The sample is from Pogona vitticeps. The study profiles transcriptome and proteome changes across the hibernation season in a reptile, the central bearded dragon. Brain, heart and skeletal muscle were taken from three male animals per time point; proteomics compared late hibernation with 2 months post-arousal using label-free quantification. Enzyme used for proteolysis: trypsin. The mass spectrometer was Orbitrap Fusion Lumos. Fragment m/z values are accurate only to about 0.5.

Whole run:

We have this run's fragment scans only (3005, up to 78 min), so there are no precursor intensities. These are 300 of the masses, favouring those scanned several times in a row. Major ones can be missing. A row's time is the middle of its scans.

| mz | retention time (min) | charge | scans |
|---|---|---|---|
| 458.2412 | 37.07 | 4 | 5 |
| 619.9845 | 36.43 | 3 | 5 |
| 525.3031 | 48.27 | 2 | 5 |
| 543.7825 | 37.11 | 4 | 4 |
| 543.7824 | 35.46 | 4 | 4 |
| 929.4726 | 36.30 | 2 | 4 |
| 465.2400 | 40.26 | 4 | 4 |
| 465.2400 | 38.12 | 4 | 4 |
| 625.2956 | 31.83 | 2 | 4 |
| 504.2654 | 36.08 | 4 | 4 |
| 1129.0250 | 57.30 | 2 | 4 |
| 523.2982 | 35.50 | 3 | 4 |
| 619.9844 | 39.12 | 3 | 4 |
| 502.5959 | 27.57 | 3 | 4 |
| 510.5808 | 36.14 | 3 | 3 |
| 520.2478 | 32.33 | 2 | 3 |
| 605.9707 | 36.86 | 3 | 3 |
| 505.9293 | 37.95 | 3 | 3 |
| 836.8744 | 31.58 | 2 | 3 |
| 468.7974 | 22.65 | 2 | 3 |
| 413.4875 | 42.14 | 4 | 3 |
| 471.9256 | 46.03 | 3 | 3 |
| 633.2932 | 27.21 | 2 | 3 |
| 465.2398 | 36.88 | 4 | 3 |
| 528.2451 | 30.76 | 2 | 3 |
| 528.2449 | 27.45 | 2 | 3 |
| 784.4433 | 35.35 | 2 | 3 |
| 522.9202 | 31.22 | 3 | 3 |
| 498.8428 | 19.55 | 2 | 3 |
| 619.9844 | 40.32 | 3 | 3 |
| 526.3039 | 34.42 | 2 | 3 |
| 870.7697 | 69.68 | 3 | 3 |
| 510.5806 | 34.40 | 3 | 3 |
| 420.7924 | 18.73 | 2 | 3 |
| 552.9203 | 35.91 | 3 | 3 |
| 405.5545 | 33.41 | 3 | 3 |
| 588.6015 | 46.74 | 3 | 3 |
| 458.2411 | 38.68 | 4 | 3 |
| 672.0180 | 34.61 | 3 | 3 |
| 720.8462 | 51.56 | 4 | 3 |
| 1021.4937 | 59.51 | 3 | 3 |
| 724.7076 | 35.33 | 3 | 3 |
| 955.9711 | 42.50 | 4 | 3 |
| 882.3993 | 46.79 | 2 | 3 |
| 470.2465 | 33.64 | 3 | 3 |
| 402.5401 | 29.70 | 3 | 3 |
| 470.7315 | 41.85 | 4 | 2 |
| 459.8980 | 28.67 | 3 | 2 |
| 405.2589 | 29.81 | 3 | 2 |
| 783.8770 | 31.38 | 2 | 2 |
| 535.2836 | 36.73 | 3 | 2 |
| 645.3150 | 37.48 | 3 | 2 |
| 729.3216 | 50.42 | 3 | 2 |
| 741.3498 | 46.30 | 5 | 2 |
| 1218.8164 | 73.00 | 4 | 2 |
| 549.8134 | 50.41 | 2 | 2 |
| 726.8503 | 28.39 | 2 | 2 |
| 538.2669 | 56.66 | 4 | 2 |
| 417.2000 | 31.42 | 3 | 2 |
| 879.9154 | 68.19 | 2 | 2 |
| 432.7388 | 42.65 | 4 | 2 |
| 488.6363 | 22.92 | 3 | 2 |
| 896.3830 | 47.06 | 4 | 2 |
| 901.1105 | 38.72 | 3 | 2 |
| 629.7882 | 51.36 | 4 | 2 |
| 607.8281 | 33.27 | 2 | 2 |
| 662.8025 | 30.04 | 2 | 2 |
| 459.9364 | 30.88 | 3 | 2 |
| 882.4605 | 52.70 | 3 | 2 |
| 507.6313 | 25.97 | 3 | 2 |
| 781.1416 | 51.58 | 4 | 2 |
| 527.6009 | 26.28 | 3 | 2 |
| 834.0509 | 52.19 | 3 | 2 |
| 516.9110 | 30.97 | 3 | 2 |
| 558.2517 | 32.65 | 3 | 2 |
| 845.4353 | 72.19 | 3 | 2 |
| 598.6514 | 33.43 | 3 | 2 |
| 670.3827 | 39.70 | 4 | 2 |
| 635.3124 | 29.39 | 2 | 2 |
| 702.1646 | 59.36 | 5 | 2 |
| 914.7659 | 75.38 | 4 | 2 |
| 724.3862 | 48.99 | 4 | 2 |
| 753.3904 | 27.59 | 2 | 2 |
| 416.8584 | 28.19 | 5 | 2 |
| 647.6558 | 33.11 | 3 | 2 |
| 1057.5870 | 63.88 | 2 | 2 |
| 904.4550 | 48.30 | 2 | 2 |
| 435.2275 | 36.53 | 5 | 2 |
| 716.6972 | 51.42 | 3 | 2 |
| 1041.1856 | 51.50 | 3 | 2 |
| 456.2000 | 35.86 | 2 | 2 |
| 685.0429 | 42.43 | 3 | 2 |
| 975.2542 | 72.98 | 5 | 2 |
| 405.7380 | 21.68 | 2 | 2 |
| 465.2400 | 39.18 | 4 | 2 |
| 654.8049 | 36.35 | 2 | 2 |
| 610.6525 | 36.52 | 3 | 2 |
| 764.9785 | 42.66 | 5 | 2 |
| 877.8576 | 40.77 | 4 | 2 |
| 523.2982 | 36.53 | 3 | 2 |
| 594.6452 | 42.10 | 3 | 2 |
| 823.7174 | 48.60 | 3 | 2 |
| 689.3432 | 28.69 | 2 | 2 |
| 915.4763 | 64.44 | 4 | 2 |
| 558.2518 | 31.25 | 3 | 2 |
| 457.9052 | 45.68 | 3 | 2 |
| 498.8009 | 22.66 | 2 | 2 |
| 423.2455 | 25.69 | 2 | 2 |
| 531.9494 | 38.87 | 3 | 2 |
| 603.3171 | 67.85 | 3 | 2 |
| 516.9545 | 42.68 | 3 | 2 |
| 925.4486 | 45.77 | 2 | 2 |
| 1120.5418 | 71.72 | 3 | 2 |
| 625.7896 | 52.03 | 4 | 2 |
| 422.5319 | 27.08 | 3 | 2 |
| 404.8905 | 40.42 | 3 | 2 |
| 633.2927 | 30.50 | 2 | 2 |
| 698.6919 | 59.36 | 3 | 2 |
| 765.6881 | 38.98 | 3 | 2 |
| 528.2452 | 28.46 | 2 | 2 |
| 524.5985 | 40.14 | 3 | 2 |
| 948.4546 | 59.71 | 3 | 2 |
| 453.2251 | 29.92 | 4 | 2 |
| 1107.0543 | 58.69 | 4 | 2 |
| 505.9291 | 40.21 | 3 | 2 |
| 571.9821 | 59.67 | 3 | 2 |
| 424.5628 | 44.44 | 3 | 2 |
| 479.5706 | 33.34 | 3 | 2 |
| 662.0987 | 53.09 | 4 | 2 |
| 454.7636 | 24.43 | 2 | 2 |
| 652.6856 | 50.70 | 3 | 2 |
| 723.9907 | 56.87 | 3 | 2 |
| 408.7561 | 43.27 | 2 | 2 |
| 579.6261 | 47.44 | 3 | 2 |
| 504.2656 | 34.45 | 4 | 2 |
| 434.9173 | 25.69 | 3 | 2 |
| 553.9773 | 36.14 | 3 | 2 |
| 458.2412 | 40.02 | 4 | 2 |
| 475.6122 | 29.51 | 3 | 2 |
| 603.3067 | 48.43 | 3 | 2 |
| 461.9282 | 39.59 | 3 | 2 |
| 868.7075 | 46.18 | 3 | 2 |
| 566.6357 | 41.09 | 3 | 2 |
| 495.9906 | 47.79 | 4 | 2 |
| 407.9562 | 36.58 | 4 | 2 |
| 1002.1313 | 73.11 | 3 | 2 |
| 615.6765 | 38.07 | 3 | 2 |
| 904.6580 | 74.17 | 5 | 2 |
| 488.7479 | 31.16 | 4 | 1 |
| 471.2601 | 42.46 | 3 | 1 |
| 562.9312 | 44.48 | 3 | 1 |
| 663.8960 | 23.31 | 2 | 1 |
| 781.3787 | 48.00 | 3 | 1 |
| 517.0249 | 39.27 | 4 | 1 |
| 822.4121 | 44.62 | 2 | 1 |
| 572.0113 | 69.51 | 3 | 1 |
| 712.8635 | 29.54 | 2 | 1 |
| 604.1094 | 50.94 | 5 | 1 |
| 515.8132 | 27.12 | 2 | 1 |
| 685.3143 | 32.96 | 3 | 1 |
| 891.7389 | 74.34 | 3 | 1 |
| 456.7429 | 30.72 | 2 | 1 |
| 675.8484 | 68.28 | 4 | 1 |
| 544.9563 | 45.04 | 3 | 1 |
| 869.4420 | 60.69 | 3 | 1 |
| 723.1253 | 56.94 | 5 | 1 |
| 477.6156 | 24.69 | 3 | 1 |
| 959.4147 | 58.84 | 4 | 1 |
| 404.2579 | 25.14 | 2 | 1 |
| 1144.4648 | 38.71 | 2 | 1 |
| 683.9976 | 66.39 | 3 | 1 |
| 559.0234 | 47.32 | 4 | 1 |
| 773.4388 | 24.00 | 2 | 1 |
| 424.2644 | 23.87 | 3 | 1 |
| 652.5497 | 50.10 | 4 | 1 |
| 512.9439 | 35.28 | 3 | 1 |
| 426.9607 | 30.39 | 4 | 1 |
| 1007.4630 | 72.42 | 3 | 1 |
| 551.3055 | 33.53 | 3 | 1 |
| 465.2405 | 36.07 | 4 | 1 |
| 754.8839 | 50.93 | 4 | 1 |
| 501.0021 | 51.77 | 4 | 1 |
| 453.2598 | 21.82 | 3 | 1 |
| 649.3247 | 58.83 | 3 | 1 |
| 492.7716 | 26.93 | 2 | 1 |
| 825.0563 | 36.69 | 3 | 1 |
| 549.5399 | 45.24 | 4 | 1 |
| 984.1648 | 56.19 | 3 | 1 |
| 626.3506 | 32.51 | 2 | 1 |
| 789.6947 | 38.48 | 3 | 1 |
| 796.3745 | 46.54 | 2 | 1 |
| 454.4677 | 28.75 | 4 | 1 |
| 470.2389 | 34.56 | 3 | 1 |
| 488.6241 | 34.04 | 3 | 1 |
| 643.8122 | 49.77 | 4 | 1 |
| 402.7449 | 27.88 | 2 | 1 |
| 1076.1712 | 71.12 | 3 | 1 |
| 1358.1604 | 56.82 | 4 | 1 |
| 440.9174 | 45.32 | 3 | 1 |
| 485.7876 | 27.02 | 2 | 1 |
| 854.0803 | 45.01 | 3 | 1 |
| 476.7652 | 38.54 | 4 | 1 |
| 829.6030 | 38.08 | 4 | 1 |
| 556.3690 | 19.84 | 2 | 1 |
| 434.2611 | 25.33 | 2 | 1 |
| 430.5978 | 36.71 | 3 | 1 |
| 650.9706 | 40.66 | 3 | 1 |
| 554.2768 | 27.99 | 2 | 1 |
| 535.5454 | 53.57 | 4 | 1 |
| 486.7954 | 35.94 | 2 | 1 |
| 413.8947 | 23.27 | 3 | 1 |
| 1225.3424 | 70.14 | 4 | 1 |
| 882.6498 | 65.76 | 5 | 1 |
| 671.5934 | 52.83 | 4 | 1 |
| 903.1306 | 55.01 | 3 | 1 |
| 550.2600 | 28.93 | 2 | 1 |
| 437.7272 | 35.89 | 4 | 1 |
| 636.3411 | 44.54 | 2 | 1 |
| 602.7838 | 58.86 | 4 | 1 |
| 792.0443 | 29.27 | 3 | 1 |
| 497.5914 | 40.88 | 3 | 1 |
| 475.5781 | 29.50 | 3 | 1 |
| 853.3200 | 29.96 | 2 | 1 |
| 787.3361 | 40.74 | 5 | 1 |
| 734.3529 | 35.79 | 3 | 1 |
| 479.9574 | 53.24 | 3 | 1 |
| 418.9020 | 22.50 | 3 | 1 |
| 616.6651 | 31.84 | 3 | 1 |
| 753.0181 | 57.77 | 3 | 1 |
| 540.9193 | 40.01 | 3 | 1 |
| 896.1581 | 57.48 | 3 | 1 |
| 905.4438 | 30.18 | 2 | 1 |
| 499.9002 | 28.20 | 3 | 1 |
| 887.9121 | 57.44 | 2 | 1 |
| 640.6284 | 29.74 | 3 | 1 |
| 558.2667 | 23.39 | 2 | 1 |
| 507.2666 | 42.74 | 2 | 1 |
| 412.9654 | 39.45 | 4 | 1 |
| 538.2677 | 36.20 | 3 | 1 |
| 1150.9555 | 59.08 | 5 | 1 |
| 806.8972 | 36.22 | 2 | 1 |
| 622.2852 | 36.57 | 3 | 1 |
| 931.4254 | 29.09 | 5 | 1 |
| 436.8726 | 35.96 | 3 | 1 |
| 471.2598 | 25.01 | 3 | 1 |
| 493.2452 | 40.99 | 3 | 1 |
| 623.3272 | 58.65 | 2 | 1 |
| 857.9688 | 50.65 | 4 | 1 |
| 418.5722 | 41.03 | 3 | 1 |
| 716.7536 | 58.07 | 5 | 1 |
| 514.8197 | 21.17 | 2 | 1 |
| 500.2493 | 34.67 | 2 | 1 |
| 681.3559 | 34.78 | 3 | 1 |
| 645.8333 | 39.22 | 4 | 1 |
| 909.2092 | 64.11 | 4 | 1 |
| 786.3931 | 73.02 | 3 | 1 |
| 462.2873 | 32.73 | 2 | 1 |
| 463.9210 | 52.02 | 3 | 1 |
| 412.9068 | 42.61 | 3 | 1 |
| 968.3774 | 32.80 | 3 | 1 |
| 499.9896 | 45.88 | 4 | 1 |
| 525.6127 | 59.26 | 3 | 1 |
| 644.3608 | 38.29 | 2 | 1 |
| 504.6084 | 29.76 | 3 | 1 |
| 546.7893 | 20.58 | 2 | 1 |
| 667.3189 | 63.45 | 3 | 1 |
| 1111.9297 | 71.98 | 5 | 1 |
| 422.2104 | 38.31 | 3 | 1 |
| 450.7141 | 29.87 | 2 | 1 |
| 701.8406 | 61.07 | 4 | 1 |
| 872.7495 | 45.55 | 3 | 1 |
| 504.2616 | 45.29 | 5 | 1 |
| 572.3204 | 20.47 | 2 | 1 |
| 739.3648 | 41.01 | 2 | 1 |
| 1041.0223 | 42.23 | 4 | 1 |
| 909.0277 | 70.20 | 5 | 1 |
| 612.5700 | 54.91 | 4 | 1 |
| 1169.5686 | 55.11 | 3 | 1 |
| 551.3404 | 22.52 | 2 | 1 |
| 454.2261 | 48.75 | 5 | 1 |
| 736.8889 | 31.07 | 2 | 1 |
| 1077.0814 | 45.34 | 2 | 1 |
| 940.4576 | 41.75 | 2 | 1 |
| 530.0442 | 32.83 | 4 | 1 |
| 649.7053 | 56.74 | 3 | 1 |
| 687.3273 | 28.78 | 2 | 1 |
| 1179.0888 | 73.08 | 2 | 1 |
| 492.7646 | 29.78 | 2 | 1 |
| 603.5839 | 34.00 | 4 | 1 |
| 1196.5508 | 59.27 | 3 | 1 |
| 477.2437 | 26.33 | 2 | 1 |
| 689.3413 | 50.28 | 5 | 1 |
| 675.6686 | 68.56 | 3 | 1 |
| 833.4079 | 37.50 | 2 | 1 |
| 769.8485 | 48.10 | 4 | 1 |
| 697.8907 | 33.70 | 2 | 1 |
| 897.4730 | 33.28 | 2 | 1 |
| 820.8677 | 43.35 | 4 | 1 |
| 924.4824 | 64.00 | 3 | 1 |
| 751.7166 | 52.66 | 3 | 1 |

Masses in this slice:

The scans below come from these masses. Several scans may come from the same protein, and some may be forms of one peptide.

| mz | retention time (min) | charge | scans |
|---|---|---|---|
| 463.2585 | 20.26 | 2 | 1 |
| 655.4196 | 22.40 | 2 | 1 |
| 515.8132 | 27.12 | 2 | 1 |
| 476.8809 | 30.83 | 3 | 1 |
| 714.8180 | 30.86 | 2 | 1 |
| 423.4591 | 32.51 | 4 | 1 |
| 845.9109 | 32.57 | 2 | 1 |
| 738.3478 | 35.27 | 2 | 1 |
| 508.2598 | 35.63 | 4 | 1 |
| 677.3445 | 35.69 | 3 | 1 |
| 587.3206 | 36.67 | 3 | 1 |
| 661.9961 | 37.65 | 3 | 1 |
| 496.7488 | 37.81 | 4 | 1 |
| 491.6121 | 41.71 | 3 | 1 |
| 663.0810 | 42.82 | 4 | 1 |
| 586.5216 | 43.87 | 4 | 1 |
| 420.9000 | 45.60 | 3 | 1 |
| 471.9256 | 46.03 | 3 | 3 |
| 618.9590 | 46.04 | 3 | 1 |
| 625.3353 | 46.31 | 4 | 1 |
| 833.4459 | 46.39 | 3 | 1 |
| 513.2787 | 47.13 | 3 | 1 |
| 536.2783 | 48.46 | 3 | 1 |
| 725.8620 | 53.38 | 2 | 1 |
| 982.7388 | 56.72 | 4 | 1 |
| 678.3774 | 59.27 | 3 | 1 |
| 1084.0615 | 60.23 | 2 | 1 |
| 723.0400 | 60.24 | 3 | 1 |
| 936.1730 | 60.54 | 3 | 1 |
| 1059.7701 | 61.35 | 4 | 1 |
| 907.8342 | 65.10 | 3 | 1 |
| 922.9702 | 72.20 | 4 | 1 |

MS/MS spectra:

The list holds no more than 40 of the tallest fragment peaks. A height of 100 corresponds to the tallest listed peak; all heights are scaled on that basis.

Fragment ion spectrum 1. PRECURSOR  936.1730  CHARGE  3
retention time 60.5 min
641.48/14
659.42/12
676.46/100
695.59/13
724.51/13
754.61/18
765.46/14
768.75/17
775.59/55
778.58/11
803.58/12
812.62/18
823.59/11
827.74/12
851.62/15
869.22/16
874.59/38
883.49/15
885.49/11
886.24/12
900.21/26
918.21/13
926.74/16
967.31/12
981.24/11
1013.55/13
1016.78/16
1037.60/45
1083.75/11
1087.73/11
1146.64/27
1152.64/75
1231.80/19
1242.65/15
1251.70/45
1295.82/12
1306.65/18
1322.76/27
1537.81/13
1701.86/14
Candidate peptides:
- AKQSLLLEEKENTAVDYVVPVFTGR [90%]
Protein: Myomesin-1 isoform X1 (MYOM1, A0ABM5GB75)
Peak annotations:
- b6, 641.48
- y6-NH3, 659.42
- y6, 676.46
- b7, 754.61
- y7, 775.59
- b14(2+), 778.58
- y8, 874.59
- b8, 883.49
- b16(2+), 885.49
- b17(2+), 967.31
- b18(2+), 1016.78
- y9, 1037.60
- y19(2+), 1083.75
- y10, 1152.64
- y11, 1251.70
- y12, 1322.76
- y14, 1537.81

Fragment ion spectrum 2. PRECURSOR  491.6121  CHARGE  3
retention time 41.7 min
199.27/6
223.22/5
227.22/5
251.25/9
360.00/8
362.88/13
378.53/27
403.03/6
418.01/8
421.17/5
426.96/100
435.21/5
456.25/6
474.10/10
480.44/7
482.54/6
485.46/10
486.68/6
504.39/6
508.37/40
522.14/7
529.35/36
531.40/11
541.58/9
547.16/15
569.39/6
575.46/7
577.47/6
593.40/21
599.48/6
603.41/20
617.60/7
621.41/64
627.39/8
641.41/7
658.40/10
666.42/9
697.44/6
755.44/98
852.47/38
Candidate peptides:
- HLTVGLPPEPREK [99%]
Protein: Phosphorylase b kinase regulatory subunit (PHKA1, A0ABM5EWK5)
Peak annotations:
- a2, 223.22
- b2, 251.25
- b7(2+), 360.00
- y6(2+), 378.53
- y7-H2O(2+), 418.01
- y7(2+), 426.96
- b5, 508.37
- y4, 529.35
- b11(2+), 599.48
- b6, 621.41
- y5-NH3, 641.41
- y5, 658.40
- y6, 755.44
- y7, 852.47

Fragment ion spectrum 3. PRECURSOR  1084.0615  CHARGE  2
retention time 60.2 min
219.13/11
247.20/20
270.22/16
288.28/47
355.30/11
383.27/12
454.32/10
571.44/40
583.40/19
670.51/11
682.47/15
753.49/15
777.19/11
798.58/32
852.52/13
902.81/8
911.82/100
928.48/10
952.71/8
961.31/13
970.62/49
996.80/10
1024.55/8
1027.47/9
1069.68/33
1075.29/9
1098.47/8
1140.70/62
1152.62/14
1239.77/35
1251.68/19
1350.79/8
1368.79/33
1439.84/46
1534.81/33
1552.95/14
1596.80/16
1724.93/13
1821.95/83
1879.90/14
Candidate peptides:
- DMVPGDIAEVAVGDKVPADIR [99%]
Protein: Calcium-transporting ATPase (ATP2A1, A0ABM5GSL3)
Peak annotations:
- a2, 219.13
- b2, 247.20
- y2-H2O, 270.22
- y2, 288.28
- y5, 571.44
- y6, 670.51
- y15(2+), 777.19
- y7, 798.58
- y18-H2O(2+), 902.81
- y18(2+), 911.82
- b9, 928.48
- y19(2+), 961.31
- y9, 970.62
- b10, 1027.47
- y10, 1069.68
- parent-H2O(2+), 1075.29
- b11, 1098.47
- y11, 1140.70
- y12, 1239.77
- y13-H2O, 1350.79
- y13, 1368.79
- y14, 1439.84
- y15, 1552.95
- b16, 1596.80
- y17, 1724.93
- y18, 1821.95
- b19, 1879.90

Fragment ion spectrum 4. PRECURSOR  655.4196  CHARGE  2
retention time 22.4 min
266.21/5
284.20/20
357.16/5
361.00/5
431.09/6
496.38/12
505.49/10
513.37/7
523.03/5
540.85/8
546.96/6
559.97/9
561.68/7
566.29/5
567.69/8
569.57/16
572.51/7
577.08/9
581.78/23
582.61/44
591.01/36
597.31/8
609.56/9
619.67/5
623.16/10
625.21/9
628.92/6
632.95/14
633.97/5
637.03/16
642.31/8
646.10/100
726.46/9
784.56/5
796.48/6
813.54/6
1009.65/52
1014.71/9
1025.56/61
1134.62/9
Candidate peptides:
- TAKPKAAKPKAAK [99%]
Protein: Histone H1.4 (H1-4, A0A6J0T843)
Peak annotations:
- b3-NH3, 284.20
- y7(2+), 357.16
- y5-H2O, 496.38
- y10(2+), 505.49
- b11(2+), 546.96
- y11(2+), 569.57
- b12(2+), 582.61
- b6, 597.31
- y6-NH3, 625.21
- y6, 642.31
- parent-H2O(2+), 646.10
- y8, 784.56
- b8, 796.48
- y10, 1009.65

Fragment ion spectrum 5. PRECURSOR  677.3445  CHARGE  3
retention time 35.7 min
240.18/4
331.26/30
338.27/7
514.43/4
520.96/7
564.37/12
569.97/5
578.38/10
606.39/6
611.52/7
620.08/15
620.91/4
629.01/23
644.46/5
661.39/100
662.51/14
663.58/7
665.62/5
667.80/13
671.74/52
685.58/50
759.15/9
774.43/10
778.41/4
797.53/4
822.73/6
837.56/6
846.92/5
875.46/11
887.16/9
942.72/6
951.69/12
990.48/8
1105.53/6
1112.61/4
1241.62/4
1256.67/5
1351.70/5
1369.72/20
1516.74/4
Candidate peptides:
- KEKKPGEQDDTIPPEYR [99%]
Protein: Calpastatin (CAST, A0A6J0TK89)
Peak annotations:
- b2-H2O, 240.18
- y5(2+), 331.26
- y2, 338.27
- b4, 514.43
- b9(2+), 520.96
- y4, 564.37
- b10(2+), 578.38
- b5, 611.52
- b11-H2O(2+), 620.08
- b11(2+), 629.01
- y5, 661.39
- y5 M+1, 662.51
- parent-H2O(3+), 671.74
- b12(2+), 685.58
- y13(2+), 759.15
- y6, 774.43
- b7, 797.53
- b15(2+), 846.92
- y7, 875.46
- y15(2+), 887.16
- y16-H2O(2+), 942.72
- y16(2+), 951.69
- y8, 990.48
- y9, 1105.53
- b11, 1256.67
- b12-H2O, 1351.70
- b12, 1369.72
- y13, 1516.74

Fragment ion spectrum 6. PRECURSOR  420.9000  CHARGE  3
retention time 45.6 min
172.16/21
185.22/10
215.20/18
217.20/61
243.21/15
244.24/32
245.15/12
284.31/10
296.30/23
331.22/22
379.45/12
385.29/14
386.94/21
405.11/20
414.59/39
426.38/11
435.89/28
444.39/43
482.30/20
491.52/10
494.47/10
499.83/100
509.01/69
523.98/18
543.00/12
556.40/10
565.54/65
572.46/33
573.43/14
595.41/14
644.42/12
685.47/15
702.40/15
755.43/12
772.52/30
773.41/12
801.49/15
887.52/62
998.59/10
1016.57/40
Candidate peptides:
- MIEDSLKLSPK [99%]
Protein: Myomesin-1 isoform X1 (MYOM1, A0ABM5GB75)
Peak annotations:
- a2, 217.20
- y2, 244.24
- y3, 331.22
- y7(2+), 386.94
- y4-H2O, 426.38
- y4 or y8(2+), 444.39
- y9(2+), 509.01
- y10-H2O(2+), 556.40
- y10(2+), 565.54
- y5, 572.46
- y5 M+1, 573.43
- y6, 685.47
- y7, 772.52
- y7 M+1, 773.41
- y8, 887.52
- y9-H2O, 998.59
- y9, 1016.57

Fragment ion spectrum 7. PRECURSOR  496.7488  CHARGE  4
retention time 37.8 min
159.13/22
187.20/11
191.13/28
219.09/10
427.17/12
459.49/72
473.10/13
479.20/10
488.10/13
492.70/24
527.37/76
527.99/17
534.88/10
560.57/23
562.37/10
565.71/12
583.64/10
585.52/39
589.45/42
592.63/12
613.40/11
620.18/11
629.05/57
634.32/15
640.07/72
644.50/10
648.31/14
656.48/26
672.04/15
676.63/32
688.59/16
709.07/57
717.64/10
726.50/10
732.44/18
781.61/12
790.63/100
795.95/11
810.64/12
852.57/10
Candidate peptides:
- SMSVYC[+57.0215]SPAKASRAAVGNK [99%]
Protein: Calcium-transporting ATPase (ATP2A1, A0ABM5GSL3)
Peak annotations:
- a2, 191.13
- b2, 219.09
- y14(3+), 473.10
- y5, 488.10
- y15(3+), 527.37
- y16(3+), 560.57
- y12(2+), 585.52
- y17(3+), 589.45
- b18(3+), 613.40
- y13(2+), 629.05
- y14(2+), 709.07
- y15(2+), 790.63

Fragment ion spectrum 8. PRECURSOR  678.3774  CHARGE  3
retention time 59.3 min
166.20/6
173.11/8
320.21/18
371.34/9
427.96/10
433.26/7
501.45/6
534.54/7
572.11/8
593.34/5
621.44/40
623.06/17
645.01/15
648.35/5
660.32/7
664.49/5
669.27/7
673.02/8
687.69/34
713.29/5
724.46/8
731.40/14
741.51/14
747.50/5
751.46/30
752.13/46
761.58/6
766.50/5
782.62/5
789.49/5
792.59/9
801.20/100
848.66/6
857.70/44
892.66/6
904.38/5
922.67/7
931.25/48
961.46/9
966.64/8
Candidate peptides:
- TAFIVKEFNELPAIERR [99%]
Protein: Collagen alpha-3(VI) chain isoform X2 (COL6A3, A0A6J0UD58)
Peak annotations:
- y2(2+), 166.20
- b2, 173.11
- b3, 320.21
- y6(2+), 371.34
- y7(2+), 427.96
- b4, 433.26
- y14(3+), 572.11
- y15(3+), 621.44
- y10(2+), 623.06
- y16(3+), 645.01
- b6, 660.32
- y11(2+), 687.69
- y6-NH3, 724.46
- y6, 741.51
- y12(2+), 751.46
- b7, 789.49
- y13(2+), 801.20
- y14-H2O(2+), 848.66
- y14(2+), 857.70
- y15(2+), 931.25

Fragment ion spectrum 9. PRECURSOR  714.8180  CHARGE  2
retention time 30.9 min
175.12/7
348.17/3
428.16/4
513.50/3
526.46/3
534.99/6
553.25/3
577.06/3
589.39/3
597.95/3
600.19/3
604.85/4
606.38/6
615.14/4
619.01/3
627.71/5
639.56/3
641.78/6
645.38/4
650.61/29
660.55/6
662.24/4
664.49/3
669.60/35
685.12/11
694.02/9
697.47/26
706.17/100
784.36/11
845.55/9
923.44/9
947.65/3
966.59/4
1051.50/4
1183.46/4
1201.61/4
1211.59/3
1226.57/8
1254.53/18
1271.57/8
Candidate peptides:
- EAC[+57.0215]KRAC[+57.0215]C[+57.0215]FAR [99%]
Protein: Calcium-transporting ATPase (ATP2A1, A0ABM5GSL3)
Peak annotations:
- y1, 175.12
- y8(2+), 534.99
- y4, 553.25
- b5, 645.38
- y10(2+), 650.61
- parent-H2O(2+), 706.17
- y6, 784.36
- y7-NH3, 923.44
- y8-NH3, 1051.50
- b9, 1183.46
- y9-NH3, 1211.59
- a10, 1226.57
- b10, 1254.53

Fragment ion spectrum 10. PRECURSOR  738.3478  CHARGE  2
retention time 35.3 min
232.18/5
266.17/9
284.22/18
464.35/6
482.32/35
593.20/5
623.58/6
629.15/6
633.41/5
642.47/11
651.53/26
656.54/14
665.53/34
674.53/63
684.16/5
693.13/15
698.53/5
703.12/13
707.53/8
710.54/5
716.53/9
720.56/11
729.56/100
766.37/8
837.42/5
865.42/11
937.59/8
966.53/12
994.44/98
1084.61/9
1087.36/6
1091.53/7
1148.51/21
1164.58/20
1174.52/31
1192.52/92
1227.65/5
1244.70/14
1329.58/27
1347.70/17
Candidate peptides:
- AC[+57.0215]C[+57.0215]FARVEPTHK [99%]
Protein: Calcium-transporting ATPase (ATP2A1, A0ABM5GSL3)
Peak annotations:
- b2, 232.18
- y2-H2O, 266.17
- y2, 284.22
- y4-H2O, 464.35
- y4, 482.32
- b11(2+), 665.53
- y11(2+), 703.12
- y6, 710.54
- parent-H2O(2+), 729.56
- b6, 766.37
- a7, 837.42
- b7, 865.42
- y8, 937.59
- a8, 966.53
- b8, 994.44
- y9, 1084.61
- b9, 1091.53
- a10, 1164.58
- b10-H2O, 1174.52
- b10, 1192.52
- y10-NH3, 1227.65
- y10, 1244.70
- b11, 1329.58

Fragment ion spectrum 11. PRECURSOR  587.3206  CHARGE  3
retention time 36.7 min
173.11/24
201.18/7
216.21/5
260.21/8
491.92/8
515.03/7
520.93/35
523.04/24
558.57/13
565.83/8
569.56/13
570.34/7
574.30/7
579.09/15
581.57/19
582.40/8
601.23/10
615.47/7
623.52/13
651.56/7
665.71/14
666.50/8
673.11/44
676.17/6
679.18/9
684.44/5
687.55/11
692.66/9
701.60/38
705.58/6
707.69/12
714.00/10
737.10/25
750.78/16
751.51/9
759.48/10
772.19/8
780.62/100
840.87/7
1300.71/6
Candidate peptides:
- SLSKVERANAC[+57.0215]NAVIK [99%]
Protein: Calcium-transporting ATPase (ATP2A1, A0ABM5GSL3)
Peak annotations:
- a2, 173.11
- b2, 201.18
- y2, 260.21
- y13(3+), 491.92
- y14(3+), 520.93
- y15(3+) or y10(2+), 558.57
- parent-H2O(3+), 581.57
- y11(2+), 623.52
- b12(2+), 665.71
- y12(2+), 673.11
- b13(2+), 701.60
- y13(2+), 737.10
- b14(2+), 750.78
- y14(2+), 780.62

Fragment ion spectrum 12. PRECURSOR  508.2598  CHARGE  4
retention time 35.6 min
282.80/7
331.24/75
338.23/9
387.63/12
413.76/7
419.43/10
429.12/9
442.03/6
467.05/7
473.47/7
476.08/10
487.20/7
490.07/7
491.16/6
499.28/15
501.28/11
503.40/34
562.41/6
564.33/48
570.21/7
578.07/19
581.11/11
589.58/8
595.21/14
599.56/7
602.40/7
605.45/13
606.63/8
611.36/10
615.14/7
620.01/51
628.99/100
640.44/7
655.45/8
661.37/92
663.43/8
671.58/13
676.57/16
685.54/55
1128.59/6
The same neutral mass as scan 5, at another charge and at about the same time. Shared peaks include that scan's b5, b11(2+), b12(2+), y2, y4, y5 and y5(2+).
Candidate peptides:
- KEKKPGEQDDTIPPEYR [90%]
Protein: Calpastatin (CAST, A0A6J0TK89)
Peak annotations:
- y4(2+), 282.80
- y5(2+), 331.24
- y2, 338.23
- y6(2+), 387.63
- y4, 564.33
- b5, 611.36
- b11(2+), 628.99
- a6, 640.44
- y5, 661.37
- b12-H2O(2+), 676.57
- b12(2+), 685.54

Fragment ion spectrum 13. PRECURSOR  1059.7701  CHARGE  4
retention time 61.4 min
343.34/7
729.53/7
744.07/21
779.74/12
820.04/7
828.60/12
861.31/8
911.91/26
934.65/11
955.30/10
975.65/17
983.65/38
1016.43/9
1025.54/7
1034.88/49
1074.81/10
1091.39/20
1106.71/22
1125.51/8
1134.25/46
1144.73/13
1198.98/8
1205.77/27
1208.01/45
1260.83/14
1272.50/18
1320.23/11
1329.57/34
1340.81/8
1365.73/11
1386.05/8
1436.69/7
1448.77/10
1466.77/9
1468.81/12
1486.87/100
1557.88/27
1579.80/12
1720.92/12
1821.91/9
Candidate peptides:
- MFVVDKVDGDVC[+57.0215]TLNEFSITGSTYAPEGEVFKNDKPVK [99%]
Protein: Calcium-transporting ATPase (ATP2A1, A0ABM5GSL3)
Peak annotations:
- y3, 343.34
- y13(2+), 744.07
- y14(2+), 779.74
- y7, 828.60
- y15(2+), 861.31
- b16(2+) or y16(2+), 911.91
- b8, 934.65
- y17(2+), 955.30
- y8, 975.65
- y18(2+), 983.65
- y9, 1074.81
- b10, 1106.71
- y21(2+), 1134.25
- b11, 1205.77
- y22(2+) or b22(2+), 1208.01
- y11, 1260.83
- y23(2+), 1272.50
- y24-H2O(2+) or y36(3+), 1320.23
- y24(2+), 1329.57
- b12, 1365.73
- y25(2+), 1386.05
- y26(2+), 1436.69
- b13-H2O, 1448.77
- b13, 1466.77
- y13-H2O, 1468.81
- y13, 1486.87
- y14, 1557.88
- b14, 1579.80
- y15, 1720.92
- y16, 1821.91

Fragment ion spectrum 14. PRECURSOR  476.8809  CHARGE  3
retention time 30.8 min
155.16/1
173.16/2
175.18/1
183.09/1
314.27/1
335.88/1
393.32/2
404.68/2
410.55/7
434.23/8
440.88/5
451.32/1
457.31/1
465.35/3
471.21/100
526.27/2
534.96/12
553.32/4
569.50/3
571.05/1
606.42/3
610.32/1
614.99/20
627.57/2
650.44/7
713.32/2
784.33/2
The same neutral mass as scan 9, at another charge and at about the same time. The peaks in common include scan 9's y4, y6, y8(2+) and y10(2+).
Candidate peptides:
- EAC[+57.0215]KRAC[+57.0215]C[+57.0215]FAR [99%]
Protein: Calcium-transporting ATPase (ATP2A1, A0ABM5GSL3)
Peak annotations:
- a2, 173.16
- y3, 393.32
- y9(3+), 410.55
- y10(3+), 434.23
- y8(2+), 534.96
- y4, 553.32
- y9(2+), 614.99
- y10(2+), 650.44
- y5, 713.32
- y6, 784.33

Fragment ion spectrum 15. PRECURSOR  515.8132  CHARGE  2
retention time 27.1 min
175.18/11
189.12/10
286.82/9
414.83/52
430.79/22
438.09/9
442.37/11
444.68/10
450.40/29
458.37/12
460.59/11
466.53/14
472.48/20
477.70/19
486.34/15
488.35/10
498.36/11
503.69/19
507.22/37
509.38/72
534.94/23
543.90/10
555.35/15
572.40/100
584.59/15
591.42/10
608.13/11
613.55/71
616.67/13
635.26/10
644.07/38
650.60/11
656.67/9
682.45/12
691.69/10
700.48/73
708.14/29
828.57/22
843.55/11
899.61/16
Candidate peptides:
- MAKKNAIVR [99%]
Protein: Calcium-transporting ATPase (ATP2A1, A0ABM5GSL3)
Peak annotations:
- y1, 175.18
- y5(2+), 286.82
- y7(2+), 414.83
- b4-NH3, 442.37
- y8(2+), 450.40
- y4, 458.37
- parent-H2O(2+), 507.22
- b5-H2O or y5-NH3, 555.35
- y5, 572.40
- y6, 700.48
- y7, 828.57
- y8, 899.61

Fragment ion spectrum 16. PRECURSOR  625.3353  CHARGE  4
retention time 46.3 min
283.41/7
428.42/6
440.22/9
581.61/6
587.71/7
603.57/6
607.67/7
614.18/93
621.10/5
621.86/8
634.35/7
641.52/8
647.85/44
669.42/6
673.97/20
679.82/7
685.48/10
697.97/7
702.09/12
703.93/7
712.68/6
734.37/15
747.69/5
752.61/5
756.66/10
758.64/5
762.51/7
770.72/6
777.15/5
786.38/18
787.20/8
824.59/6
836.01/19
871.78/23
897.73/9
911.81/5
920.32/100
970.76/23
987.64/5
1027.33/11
Candidate peptides:
- ATDSALTPAVSIREVGPAGATKTER [90%]
Protein: Phosphorylase b kinase regulatory subunit (PHKA1, A0ABM5EWK5)
Peak annotations:
- y5, 634.35
- y19(3+), 647.85
- y20(3+), 685.48
- b14-H2O(2+), 697.97
- y14-NH3(2+) or y14-H2O(2+), 734.37
- b15(2+), 756.66
- y7, 762.51
- y15(2+), 786.38
- b17-H2O(2+), 824.59
- y16(2+), 836.01
- y17(2+), 871.78
- b19(2+), 897.73
- y18(2+), 920.32
- y19(2+), 970.76
- y10, 987.64
- y20(2+), 1027.33

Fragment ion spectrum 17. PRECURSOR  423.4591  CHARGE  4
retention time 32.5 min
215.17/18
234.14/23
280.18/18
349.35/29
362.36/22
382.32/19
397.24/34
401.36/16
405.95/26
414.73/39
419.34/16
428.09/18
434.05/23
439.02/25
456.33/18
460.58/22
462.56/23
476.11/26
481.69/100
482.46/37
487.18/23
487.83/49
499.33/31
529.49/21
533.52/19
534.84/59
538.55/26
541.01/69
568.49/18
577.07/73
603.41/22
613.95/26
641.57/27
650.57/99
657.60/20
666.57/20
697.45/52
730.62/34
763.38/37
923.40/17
Candidate peptides:
- AC[+57.0215]C[+57.0215]FARVEPTHKSK [99%]
Protein: Calcium-transporting ATPase (ATP2A1, A0ABM5GSL3)
Peak annotations:
- y2, 234.14
- y6(2+), 349.35
- y3, 362.36
- parent-H2O(4+), 419.34
- y11(3+), 434.05
- y4, 499.33
- y13(3+) or y9(2+), 541.01
- y10(2+), 577.07
- y11-H2O(2+), 641.57
- y11(2+), 650.57
- y6, 697.45
- y12(2+), 730.62

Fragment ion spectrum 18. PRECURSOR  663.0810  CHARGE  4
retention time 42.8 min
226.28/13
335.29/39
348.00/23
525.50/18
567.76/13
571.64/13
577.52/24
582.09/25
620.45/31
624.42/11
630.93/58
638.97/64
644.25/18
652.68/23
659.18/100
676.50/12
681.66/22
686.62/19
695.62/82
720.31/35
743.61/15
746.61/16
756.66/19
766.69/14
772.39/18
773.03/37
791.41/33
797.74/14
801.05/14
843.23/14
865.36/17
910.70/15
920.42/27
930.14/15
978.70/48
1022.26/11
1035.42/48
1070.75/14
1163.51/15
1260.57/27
Candidate peptides:
- RGAKPPSPEELNLPKDEAGNVDC[+57.0215]R [99%]
Protein: Phosphorylase b kinase regulatory subunit (PHKA1, A0ABM5EWK5)
Peak annotations:
- y2, 335.29
- b7(2+), 348.00
- b10(2+), 525.50
- y15(3+) or b16(3+), 577.52
- b11(2+) or y10(2+), 582.09
- y16(3+) or b17(3+), 620.45
- y11(2+), 630.93
- b12(2+), 638.97
- b18(3+), 644.25
- y17(3+), 652.68
- y18(3+), 681.66
- b13-H2O(2+), 686.62
- b13(2+), 695.62
- y6, 720.31
- y20(3+), 746.61
- b22(3+), 772.39
- b8 or y7, 791.41
- y14(2+), 801.05
- y15(2+) or b16(2+), 865.36
- y8, 920.42
- b17(2+) or y16(2+), 930.14
- y17(2+), 978.70
- y18(2+), 1022.26
- y9, 1035.42
- y19(2+), 1070.75
- y10, 1163.51
- y11, 1260.57

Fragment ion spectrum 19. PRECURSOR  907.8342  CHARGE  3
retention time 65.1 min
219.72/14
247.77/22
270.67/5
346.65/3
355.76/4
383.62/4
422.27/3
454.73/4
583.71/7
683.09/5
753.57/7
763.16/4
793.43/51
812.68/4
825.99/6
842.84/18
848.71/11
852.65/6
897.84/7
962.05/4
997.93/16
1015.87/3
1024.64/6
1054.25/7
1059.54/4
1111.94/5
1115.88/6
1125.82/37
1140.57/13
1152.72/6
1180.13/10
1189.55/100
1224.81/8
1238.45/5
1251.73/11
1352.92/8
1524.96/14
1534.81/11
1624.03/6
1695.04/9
Against scan 3, the neutral mass is about 554.37 Da heavier. Shifted by that mass: that scan's y5 to 1125.82 (y10 here), y6 to 1224.81 (y11 here), y7 to 1352.92 (y12 here), y9 to 1524.96 (y14 here), y10 to 1624.03 (y15 here).
Candidate peptides:
- DMVPGDIAEVAVGDKVPADIRIISIK [98%]
Protein: Calcium-transporting ATPase (ATP2A1, A0ABM5GSL3)
Peak annotations:
- y14(2+), 763.16
- y15(2+), 812.68
- y24(3+), 825.99
- y17(2+), 897.84
- y18(2+), 962.05
- y19(2+), 997.93
- y20(2+), 1054.25
- y21(2+), 1111.94
- y10, 1125.82
- y22(2+), 1140.57
- y11, 1224.81
- y24(2+), 1238.45
- y12, 1352.92
- y14, 1524.96
- y15, 1624.03
- y16, 1695.04

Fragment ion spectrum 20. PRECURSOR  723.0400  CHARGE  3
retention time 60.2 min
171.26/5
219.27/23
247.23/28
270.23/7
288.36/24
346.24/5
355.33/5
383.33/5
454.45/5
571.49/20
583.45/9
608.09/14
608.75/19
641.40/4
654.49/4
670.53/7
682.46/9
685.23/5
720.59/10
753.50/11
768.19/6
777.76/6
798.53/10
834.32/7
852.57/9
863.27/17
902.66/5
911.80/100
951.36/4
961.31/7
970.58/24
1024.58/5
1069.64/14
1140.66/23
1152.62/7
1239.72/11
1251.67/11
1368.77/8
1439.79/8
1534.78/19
The same neutral mass as scan 3, at another charge and at about the same time. Recurring here: scan 3's y9, y10, y11, y12, y13, y14, y18(2+) and y19(2+).
Candidate peptides:
- DMVPGDIAEVAVGDKVPADIR [99%]
Protein: Calcium-transporting ATPase (ATP2A1, A0ABM5GSL3)
Peak annotations:
- a2, 219.27
- b2, 247.23
- y2-H2O, 270.23
- y2, 288.36
- b3, 346.24
- y18(3+), 608.09
- y19(3+), 641.40
- y6, 670.53
- y14(2+), 720.59
- y15-H2O(2+), 768.19
- y7, 798.53
- y16(2+), 834.32
- y17(2+), 863.27
- y18-H2O(2+), 902.66
- y18(2+), 911.80
- y19(2+), 961.31
- y9, 970.58
- y10, 1069.64
- y11, 1140.66
- y12, 1239.72
- y13, 1368.77
- y14, 1439.79

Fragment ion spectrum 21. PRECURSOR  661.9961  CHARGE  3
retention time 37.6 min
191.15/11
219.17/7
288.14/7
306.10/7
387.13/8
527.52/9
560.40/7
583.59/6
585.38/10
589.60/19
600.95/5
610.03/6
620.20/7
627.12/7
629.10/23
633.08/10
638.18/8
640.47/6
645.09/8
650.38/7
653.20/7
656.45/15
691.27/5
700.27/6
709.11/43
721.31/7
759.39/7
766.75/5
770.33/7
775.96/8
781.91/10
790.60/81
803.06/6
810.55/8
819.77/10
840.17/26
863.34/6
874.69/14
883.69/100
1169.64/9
Same neutral mass as scan 7, in a different charge state and at about the same time. Shared peaks include that scan's b2, y12(2+), y13(2+), y14(2+), y15(2+), y15(3+), y16(3+) and y17(3+).
Candidate peptides:
- SMSVYC[+57.0215]SPAKASRAAVGNK [90%]
Protein: Calcium-transporting ATPase (ATP2A1, A0ABM5GSL3)
Peak annotations:
- a2, 191.15
- b2, 219.17
- b3-H2O, 288.14
- b3, 306.10
- b4-H2O, 387.13
- y15(3+), 527.52
- y16(3+), 560.40
- y12(2+), 585.38
- y17(3+), 589.60
- y13(2+), 629.10
- y18(3+), 633.08
- y14(2+), 709.11
- y15(2+), 790.60
- y16(2+), 840.17
- y17-H2O(2+), 874.69
- y17(2+), 883.69
- y12, 1169.64

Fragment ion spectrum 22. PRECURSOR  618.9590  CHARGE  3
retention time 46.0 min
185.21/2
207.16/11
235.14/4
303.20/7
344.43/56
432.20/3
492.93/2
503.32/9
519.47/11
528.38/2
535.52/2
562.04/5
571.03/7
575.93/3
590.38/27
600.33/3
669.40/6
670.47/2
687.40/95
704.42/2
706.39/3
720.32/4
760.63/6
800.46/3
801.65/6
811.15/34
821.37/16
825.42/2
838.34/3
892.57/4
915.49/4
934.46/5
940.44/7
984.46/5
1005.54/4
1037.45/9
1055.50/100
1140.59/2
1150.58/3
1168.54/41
Candidate peptides:
- AYTGREFDDLPSAEQR [99%]
Protein: Calcium-transporting ATPase (ATP2A1, A0ABM5GSL3)
Peak annotations:
- a2, 207.16
- b2, 235.14
- y2, 303.20
- y6(2+), 344.43
- y3, 432.20
- y4, 503.32
- b9-H2O(2+), 519.47
- b9(2+), 528.38
- b10-H2O(2+), 575.93
- y5, 590.38
- y6-H2O, 669.40
- y6-H2O M+1, 670.47
- y6, 687.40
- y13(2+), 760.63
- y7, 800.46
- y14(2+), 811.15
- b7, 825.42
- y15(2+), 892.57
- y8, 915.49
- b8, 940.44
- b9-H2O, 1037.45
- b9, 1055.50
- b10-H2O, 1150.58
- b10, 1168.54

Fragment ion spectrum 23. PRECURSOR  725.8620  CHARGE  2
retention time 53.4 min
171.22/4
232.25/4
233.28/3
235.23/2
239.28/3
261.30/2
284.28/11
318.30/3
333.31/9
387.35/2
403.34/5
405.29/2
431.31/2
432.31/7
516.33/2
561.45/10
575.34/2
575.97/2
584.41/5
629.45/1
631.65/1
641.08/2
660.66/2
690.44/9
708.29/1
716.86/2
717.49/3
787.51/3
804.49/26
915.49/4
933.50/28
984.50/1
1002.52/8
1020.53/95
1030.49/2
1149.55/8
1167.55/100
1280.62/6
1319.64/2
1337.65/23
Candidate peptides:
- IGIFSENEEVTGR [99%]
Protein: Calcium-transporting ATPase (ATP2A1, A0ABM5GSL3)
Peak annotations:
- b2, 171.22
- y2, 232.25
- b3, 284.28
- y3, 333.31
- a4, 403.34
- b4, 431.31
- y4, 432.31
- y5, 561.45
- y10-H2O(2+), 575.34
- y10(2+), 584.41
- b6-H2O, 629.45
- y11(2+), 641.08
- y6, 690.44
- parent-H2O(2+), 716.86
- y7-NH3, 787.51
- y7, 804.49
- y8-H2O, 915.49
- y8, 933.50
- y9, 1020.53
- y10-H2O, 1149.55
- y10, 1167.55
- y11, 1280.62
- y12, 1337.65

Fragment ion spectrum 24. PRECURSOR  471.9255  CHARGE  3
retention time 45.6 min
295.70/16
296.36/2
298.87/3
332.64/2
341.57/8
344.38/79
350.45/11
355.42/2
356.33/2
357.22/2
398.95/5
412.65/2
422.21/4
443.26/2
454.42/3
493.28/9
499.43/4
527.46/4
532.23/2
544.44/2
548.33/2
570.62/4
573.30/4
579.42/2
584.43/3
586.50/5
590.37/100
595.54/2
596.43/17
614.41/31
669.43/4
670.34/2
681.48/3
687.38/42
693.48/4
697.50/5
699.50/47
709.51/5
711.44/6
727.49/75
Candidate peptides:
- SIRGLSLPPAC[+57.0215]SR [99%]
Protein: Creatine kinase U-type, mitochondrial (CKMT1A, A0ABM5EZ09)
Peak annotations:
- y5(2+), 295.70
- y6(2+), 344.38
- b3, 357.22
- y3, 422.21
- y4, 493.28
- b5, 527.46
- y5-NH3, 573.30
- y5, 590.37
- b6-H2O, 596.43
- b6, 614.41
- y6, 687.38
- b7-H2O, 709.51
- b7, 727.49

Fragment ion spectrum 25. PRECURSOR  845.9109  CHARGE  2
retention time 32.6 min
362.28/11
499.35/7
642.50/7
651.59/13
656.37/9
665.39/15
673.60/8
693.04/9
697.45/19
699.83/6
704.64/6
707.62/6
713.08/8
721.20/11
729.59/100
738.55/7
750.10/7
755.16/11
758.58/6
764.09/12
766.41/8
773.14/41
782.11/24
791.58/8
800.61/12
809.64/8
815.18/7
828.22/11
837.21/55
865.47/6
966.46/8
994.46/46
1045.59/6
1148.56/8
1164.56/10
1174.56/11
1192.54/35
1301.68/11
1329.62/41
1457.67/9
The same neutral mass as scan 17, at another charge and at about the same time. Shared peaks include that scan's y3, y4 and y6.
Candidate peptides:
- AC[+57.0215]C[+57.0215]FARVEPTHKSK [99%]
Protein: Calcium-transporting ATPase (ATP2A1, A0ABM5GSL3)
Peak annotations:
- y3, 362.28
- y4, 499.35
- b11(2+), 665.39
- y6, 697.45
- b12(2+), 729.59
- b6, 766.41
- b13(2+), 773.14
- parent-H2O(2+), 837.21
- b7, 865.47
- a8, 966.46
- b8, 994.46
- a10, 1164.56
- b10-H2O, 1174.56
- b10, 1192.54
- a11, 1301.68
- b11, 1329.62
- b12, 1457.67

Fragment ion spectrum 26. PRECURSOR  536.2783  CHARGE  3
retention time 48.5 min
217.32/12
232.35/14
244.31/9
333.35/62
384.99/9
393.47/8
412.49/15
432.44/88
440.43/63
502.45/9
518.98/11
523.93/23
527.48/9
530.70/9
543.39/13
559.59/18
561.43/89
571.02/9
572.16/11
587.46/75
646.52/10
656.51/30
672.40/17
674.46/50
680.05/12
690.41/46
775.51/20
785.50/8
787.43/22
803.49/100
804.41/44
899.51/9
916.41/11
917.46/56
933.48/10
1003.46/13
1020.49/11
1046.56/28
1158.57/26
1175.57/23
Relative to scan 23, the neutral mass is about 156.10 Da heavier. Recurring here: that scan's y2, y3, y4, y5, y6, y8 and y9. Shifted by that mass: scan 23's b3 to 440.43 (b4 here), b4 to 587.46 (b5 here).
Candidate peptides:
- RIGIFSENEEVTGR [99%]
Protein: Calcium-transporting ATPase (ATP2A1, A0ABM5GSL3)
Peak annotations:
- y2, 232.35
- y3, 333.35
- b7-H2O(2+), 393.47
- y4, 432.44
- b4, 440.43
- b9(2+), 523.93
- parent-H2O(3+), 530.70
- y5-H2O, 543.39
- y5, 561.43
- b5, 587.46
- a6, 646.52
- b6-H2O, 656.51
- y6-H2O, 672.40
- b6, 674.46
- y6, 690.41
- b7-H2O, 785.50
- y7-NH3, 787.43
- b7, 803.49
- b8-H2O, 899.51
- b8, 917.46
- y8, 933.48
- y9-NH3, 1003.46
- y9, 1020.49
- b9, 1046.56
- b10, 1175.57

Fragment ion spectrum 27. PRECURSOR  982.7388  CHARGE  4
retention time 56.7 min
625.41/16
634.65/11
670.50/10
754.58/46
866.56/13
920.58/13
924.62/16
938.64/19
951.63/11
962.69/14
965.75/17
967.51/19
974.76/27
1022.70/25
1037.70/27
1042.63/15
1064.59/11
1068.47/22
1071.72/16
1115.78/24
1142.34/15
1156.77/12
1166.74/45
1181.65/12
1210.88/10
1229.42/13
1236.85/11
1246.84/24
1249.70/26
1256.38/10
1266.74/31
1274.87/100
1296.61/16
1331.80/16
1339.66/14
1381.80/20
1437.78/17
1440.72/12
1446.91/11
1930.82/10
Candidate peptides:
- NAIVRSLPSVETLGC[+57.0215]TSVIC[+57.0215]SDKTGTLTTNQMSVC[+57.0215]K [99%]
Protein: Calcium-transporting ATPase (ATP2A1, A0ABM5GSL3)
Peak annotations:
- b12(2+), 634.65
- y12(2+), 670.50
- b7, 754.58
- y7, 866.56
- b9-H2O, 920.58
- b9, 938.64
- y8, 967.51
- y18(2+), 1022.70
- b10, 1037.70
- y9, 1068.47
- y20(2+), 1115.78
- b11, 1166.74
- y10, 1181.65
- y33(3+), 1210.88
- b12-H2O, 1249.70
- y23(2+), 1274.87
- y12, 1339.66
- y25(2+), 1381.80
- y13, 1440.72
- y17, 1930.82

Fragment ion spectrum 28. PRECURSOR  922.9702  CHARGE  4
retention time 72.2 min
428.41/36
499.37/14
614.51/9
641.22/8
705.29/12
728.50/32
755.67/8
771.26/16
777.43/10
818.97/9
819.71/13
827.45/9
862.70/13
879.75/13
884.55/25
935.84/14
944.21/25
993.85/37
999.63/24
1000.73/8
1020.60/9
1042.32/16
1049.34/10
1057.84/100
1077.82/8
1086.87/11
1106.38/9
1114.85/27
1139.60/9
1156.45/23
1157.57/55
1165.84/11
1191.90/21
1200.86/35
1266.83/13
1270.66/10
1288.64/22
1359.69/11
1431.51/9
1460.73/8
Candidate peptides:
- VEPTHKSKIVEFLQSFDEITAMTGDGVNDAPALK via the M+1 peak [90%]
Protein: Calcium-transporting ATPase (ATP2A1, A0ABM5GSL3)
Peak annotations:
- y4, 428.41
- y5, 499.37
- y6, 614.51
- y7, 728.50
- b20(3+), 777.43
- b14(2+), 818.97
- y8, 827.45
- b15(2+), 862.70
- y9, 884.55
- b25(3+) or b16(2+), 935.84
- b17(2+), 993.85
- y10, 999.63
- y10 M+1, 1000.73
- b9, 1020.60
- y29(3+), 1042.32
- b18(2+), 1057.84
- b19(2+), 1114.85
- y12-H2O, 1139.60
- y12, 1157.57
- b21-H2O(2+), 1191.90
- b21(2+), 1200.86
- y13-H2O, 1270.66
- y13, 1288.64
- y14, 1359.69
- b26(2+), 1431.51
- y15, 1460.73

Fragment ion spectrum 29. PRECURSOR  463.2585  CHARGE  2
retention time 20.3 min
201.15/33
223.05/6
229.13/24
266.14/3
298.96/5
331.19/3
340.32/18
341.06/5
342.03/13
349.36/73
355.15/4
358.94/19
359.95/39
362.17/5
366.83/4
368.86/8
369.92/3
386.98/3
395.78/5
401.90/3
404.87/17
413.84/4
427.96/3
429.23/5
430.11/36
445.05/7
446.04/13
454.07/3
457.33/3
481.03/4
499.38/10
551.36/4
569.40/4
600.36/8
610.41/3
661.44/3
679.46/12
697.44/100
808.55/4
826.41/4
Against scan 25, this peptide measures about 765.30 Da lighter. Shared peaks include scan 25's y3, y4 and y6. Moved by the same mass: scan 25's b8 to 229.13 (b2 here).
Candidate peptides:
- VEPTHKSK [99%]
Protein: Calcium-transporting ATPase (ATP2A1, A0ABM5GSL3)
Peak annotations:
- a2, 201.15
- b2, 229.13
- y6-H2O(2+), 340.32
- y6(2+), 349.36
- y3, 362.17
- y7-H2O(2+), 404.87
- y7(2+), 413.84
- y4, 499.38
- y5, 600.36
- y6-H2O, 679.46
- y6, 697.44
- y7, 826.41

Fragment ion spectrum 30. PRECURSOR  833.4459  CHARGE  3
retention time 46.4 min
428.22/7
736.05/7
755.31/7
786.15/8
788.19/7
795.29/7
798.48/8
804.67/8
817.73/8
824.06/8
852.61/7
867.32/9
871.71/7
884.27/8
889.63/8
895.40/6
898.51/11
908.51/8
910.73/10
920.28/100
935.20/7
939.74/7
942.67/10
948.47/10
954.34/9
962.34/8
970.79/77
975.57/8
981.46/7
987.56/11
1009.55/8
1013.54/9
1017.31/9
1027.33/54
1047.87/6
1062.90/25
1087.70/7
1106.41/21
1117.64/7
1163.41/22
Same neutral mass as scan 16, in a different charge state and at about the same time. Shared peaks include that scan's y10, y17(2+), y18(2+), y19(2+) and y20(2+).
Candidate peptides:
- ATDSALTPAVSIREVGPAGATKTER [90%]
Protein: Phosphorylase b kinase regulatory subunit (PHKA1, A0ABM5EWK5)
Peak annotations:
- b5-H2O, 428.22
- y17(2+), 871.71
- y18(2+), 920.28
- y19(2+), 970.79
- y10, 987.56
- y20(2+), 1027.33
- b22(2+), 1047.87
- y21(2+), 1062.90
- y22(2+), 1106.41
- y23(2+), 1163.41

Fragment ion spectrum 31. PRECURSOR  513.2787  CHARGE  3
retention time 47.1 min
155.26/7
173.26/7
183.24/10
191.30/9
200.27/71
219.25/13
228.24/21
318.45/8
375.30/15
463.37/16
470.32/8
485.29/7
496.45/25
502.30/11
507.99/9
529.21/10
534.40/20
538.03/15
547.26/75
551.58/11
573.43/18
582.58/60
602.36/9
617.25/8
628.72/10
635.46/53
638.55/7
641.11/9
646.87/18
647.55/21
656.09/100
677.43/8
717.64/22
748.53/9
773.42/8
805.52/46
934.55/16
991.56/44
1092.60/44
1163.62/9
Candidate peptides:
- NLFATGEGITATSKK [99%]
Protein: Myomesin-1 isoform X1 (MYOM1, A0ABM5GB75)
Peak annotations:
- a2, 200.27
- b2, 228.24
- y6(2+), 318.45
- b3, 375.30
- y4, 463.37
- y10(2+), 496.45
- y5, 534.40
- y11-H2O(2+) or b11(2+), 538.03
- b5 or y11(2+), 547.26
- y12-H2O(2+), 573.43
- y12(2+), 582.58
- y6, 635.46
- y13-H2O(2+), 646.87
- y13(2+), 656.09
- y7, 748.53
- b8-NH3, 773.42
- y8, 805.52
- y9, 934.55
- y10, 991.56
- y11, 1092.60
- y12, 1163.62

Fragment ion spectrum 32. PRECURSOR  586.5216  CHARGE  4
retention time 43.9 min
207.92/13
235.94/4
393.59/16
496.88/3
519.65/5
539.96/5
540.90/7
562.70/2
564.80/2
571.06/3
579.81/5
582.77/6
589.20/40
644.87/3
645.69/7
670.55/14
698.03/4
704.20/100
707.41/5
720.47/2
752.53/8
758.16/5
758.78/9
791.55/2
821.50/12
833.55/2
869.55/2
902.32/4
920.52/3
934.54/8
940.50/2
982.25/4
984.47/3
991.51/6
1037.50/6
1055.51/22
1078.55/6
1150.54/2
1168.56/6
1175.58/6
Relative to scan 22, this peptide measures about 488.20 Da heavier. Shared peaks include that scan's b8, b9 and b10. Shifted by that mass: scan 22's y2 to 791.55 (y6 here), y3 to 920.52 (y7 here), y4 to 991.51 (y8 here), y5 to 1078.55 (y9 here), y6 to 1175.58 (y10 here).
Candidate peptides:
- AYTGREFDDLPSAEQREAC[+57.0215]K [99%]
Protein: Calcium-transporting ATPase (ATP2A1, A0ABM5GSL3)
Peak annotations:
- y9(2+), 539.96
- y11(2+), 644.87
- y6, 791.55
- y7, 920.52
- b8, 940.50
- y8, 991.51
- b9-H2O, 1037.50
- b9, 1055.51
- y9, 1078.55
- b10-H2O, 1150.54
- b10, 1168.56
- y10, 1175.58

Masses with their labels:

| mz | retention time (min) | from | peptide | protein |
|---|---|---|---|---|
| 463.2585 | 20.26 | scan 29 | VEPTHKSK | ATP2A1 |
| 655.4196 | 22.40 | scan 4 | TAKPKAAKPKAAK | H1-4 |
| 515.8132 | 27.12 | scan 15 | MAKKNAIVR | ATP2A1 |
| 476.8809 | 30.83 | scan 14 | EAC[+57.0215]KRAC[+57.0215]C[+57.0215]FAR | ATP2A1 |
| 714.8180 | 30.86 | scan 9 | EAC[+57.0215]KRAC[+57.0215]C[+57.0215]FAR | ATP2A1 |
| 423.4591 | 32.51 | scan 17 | AC[+57.0215]C[+57.0215]FARVEPTHKSK | ATP2A1 |
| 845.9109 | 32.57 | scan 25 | AC[+57.0215]C[+57.0215]FARVEPTHKSK | ATP2A1 |
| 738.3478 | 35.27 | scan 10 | AC[+57.0215]C[+57.0215]FARVEPTHK | ATP2A1 |
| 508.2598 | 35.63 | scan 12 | KEKKPGEQDDTIPPEYR | CAST |
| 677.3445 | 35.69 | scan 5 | KEKKPGEQDDTIPPEYR | CAST |
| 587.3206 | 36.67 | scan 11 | SLSKVERANAC[+57.0215]NAVIK | ATP2A1 |
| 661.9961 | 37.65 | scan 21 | SMSVYC[+57.0215]SPAKASRAAVGNK | ATP2A1 |
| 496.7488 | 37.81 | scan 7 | SMSVYC[+57.0215]SPAKASRAAVGNK | ATP2A1 |
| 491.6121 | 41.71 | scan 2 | HLTVGLPPEPREK | PHKA1 |
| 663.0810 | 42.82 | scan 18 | RGAKPPSPEELNLPKDEAGNVDC[+57.0215]R | PHKA1 |
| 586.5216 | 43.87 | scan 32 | AYTGREFDDLPSAEQREAC[+57.0215]K | ATP2A1 |
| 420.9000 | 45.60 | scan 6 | MIEDSLKLSPK | MYOM1 |
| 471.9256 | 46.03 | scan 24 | SIRGLSLPPAC[+57.0215]SR | CKMT1A |
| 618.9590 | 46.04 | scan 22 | AYTGREFDDLPSAEQR | ATP2A1 |
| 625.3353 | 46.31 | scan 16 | ATDSALTPAVSIREVGPAGATKTER | PHKA1 |
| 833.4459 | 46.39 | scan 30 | ATDSALTPAVSIREVGPAGATKTER | PHKA1 |
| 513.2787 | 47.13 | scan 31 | NLFATGEGITATSKK | MYOM1 |
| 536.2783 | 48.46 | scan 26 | RIGIFSENEEVTGR | ATP2A1 |
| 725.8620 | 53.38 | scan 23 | IGIFSENEEVTGR | ATP2A1 |
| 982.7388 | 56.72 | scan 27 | NAIVRSLPSVETLGC[+57.0215]TSVIC[+57.0215]SDKTGTLTTNQMSVC[+57.0215]K | ATP2A1 |
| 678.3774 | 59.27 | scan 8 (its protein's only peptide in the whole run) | TAFIVKEFNELPAIERR | COL6A3 (rests on one peptide) |
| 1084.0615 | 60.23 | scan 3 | DMVPGDIAEVAVGDKVPADIR | ATP2A1 |
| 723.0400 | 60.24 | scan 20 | DMVPGDIAEVAVGDKVPADIR | ATP2A1 |
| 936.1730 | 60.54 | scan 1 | AKQSLLLEEKENTAVDYVVPVFTGR | MYOM1 |
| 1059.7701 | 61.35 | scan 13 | MFVVDKVDGDVC[+57.0215]TLNEFSITGSTYAPEGEVFKNDKPVK | ATP2A1 |
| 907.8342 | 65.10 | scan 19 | DMVPGDIAEVAVGDKVPADIRIISIK | ATP2A1 |
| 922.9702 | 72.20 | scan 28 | VEPTHKSKIVEFLQSFDEITAMTGDGVNDAPALK via the M+1 peak | ATP2A1 |

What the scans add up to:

- Scans 1, 6 and 31: 3 peptides of Myomesin-1 isoform X1 (MYOM1, A0ABM5GB75). These scans cover residues 124-134, 138-162 and 188-202 of its 1745 residues.
- Scans 2, 16, 18 and 30: 3 peptides of Phosphorylase b kinase regulatory subunit (PHKA1, A0ABM5EWK5). These scans cover residues 742-765, 854-866 and 976-1000 of its 1239 residues.
- Scans 3, 7, 9, 10, 11, 13, 14, 15, 17, 19, 20, 21, 22, 23, 25, 26, 27, 28, 29 and 32: 16 peptides of Calcium-transporting ATPase (ATP2A1, A0ABM5GSL3). These scans cover residues 144-169, 326-403, 461-476, 493-511 and 638-712 of its 1002 residues.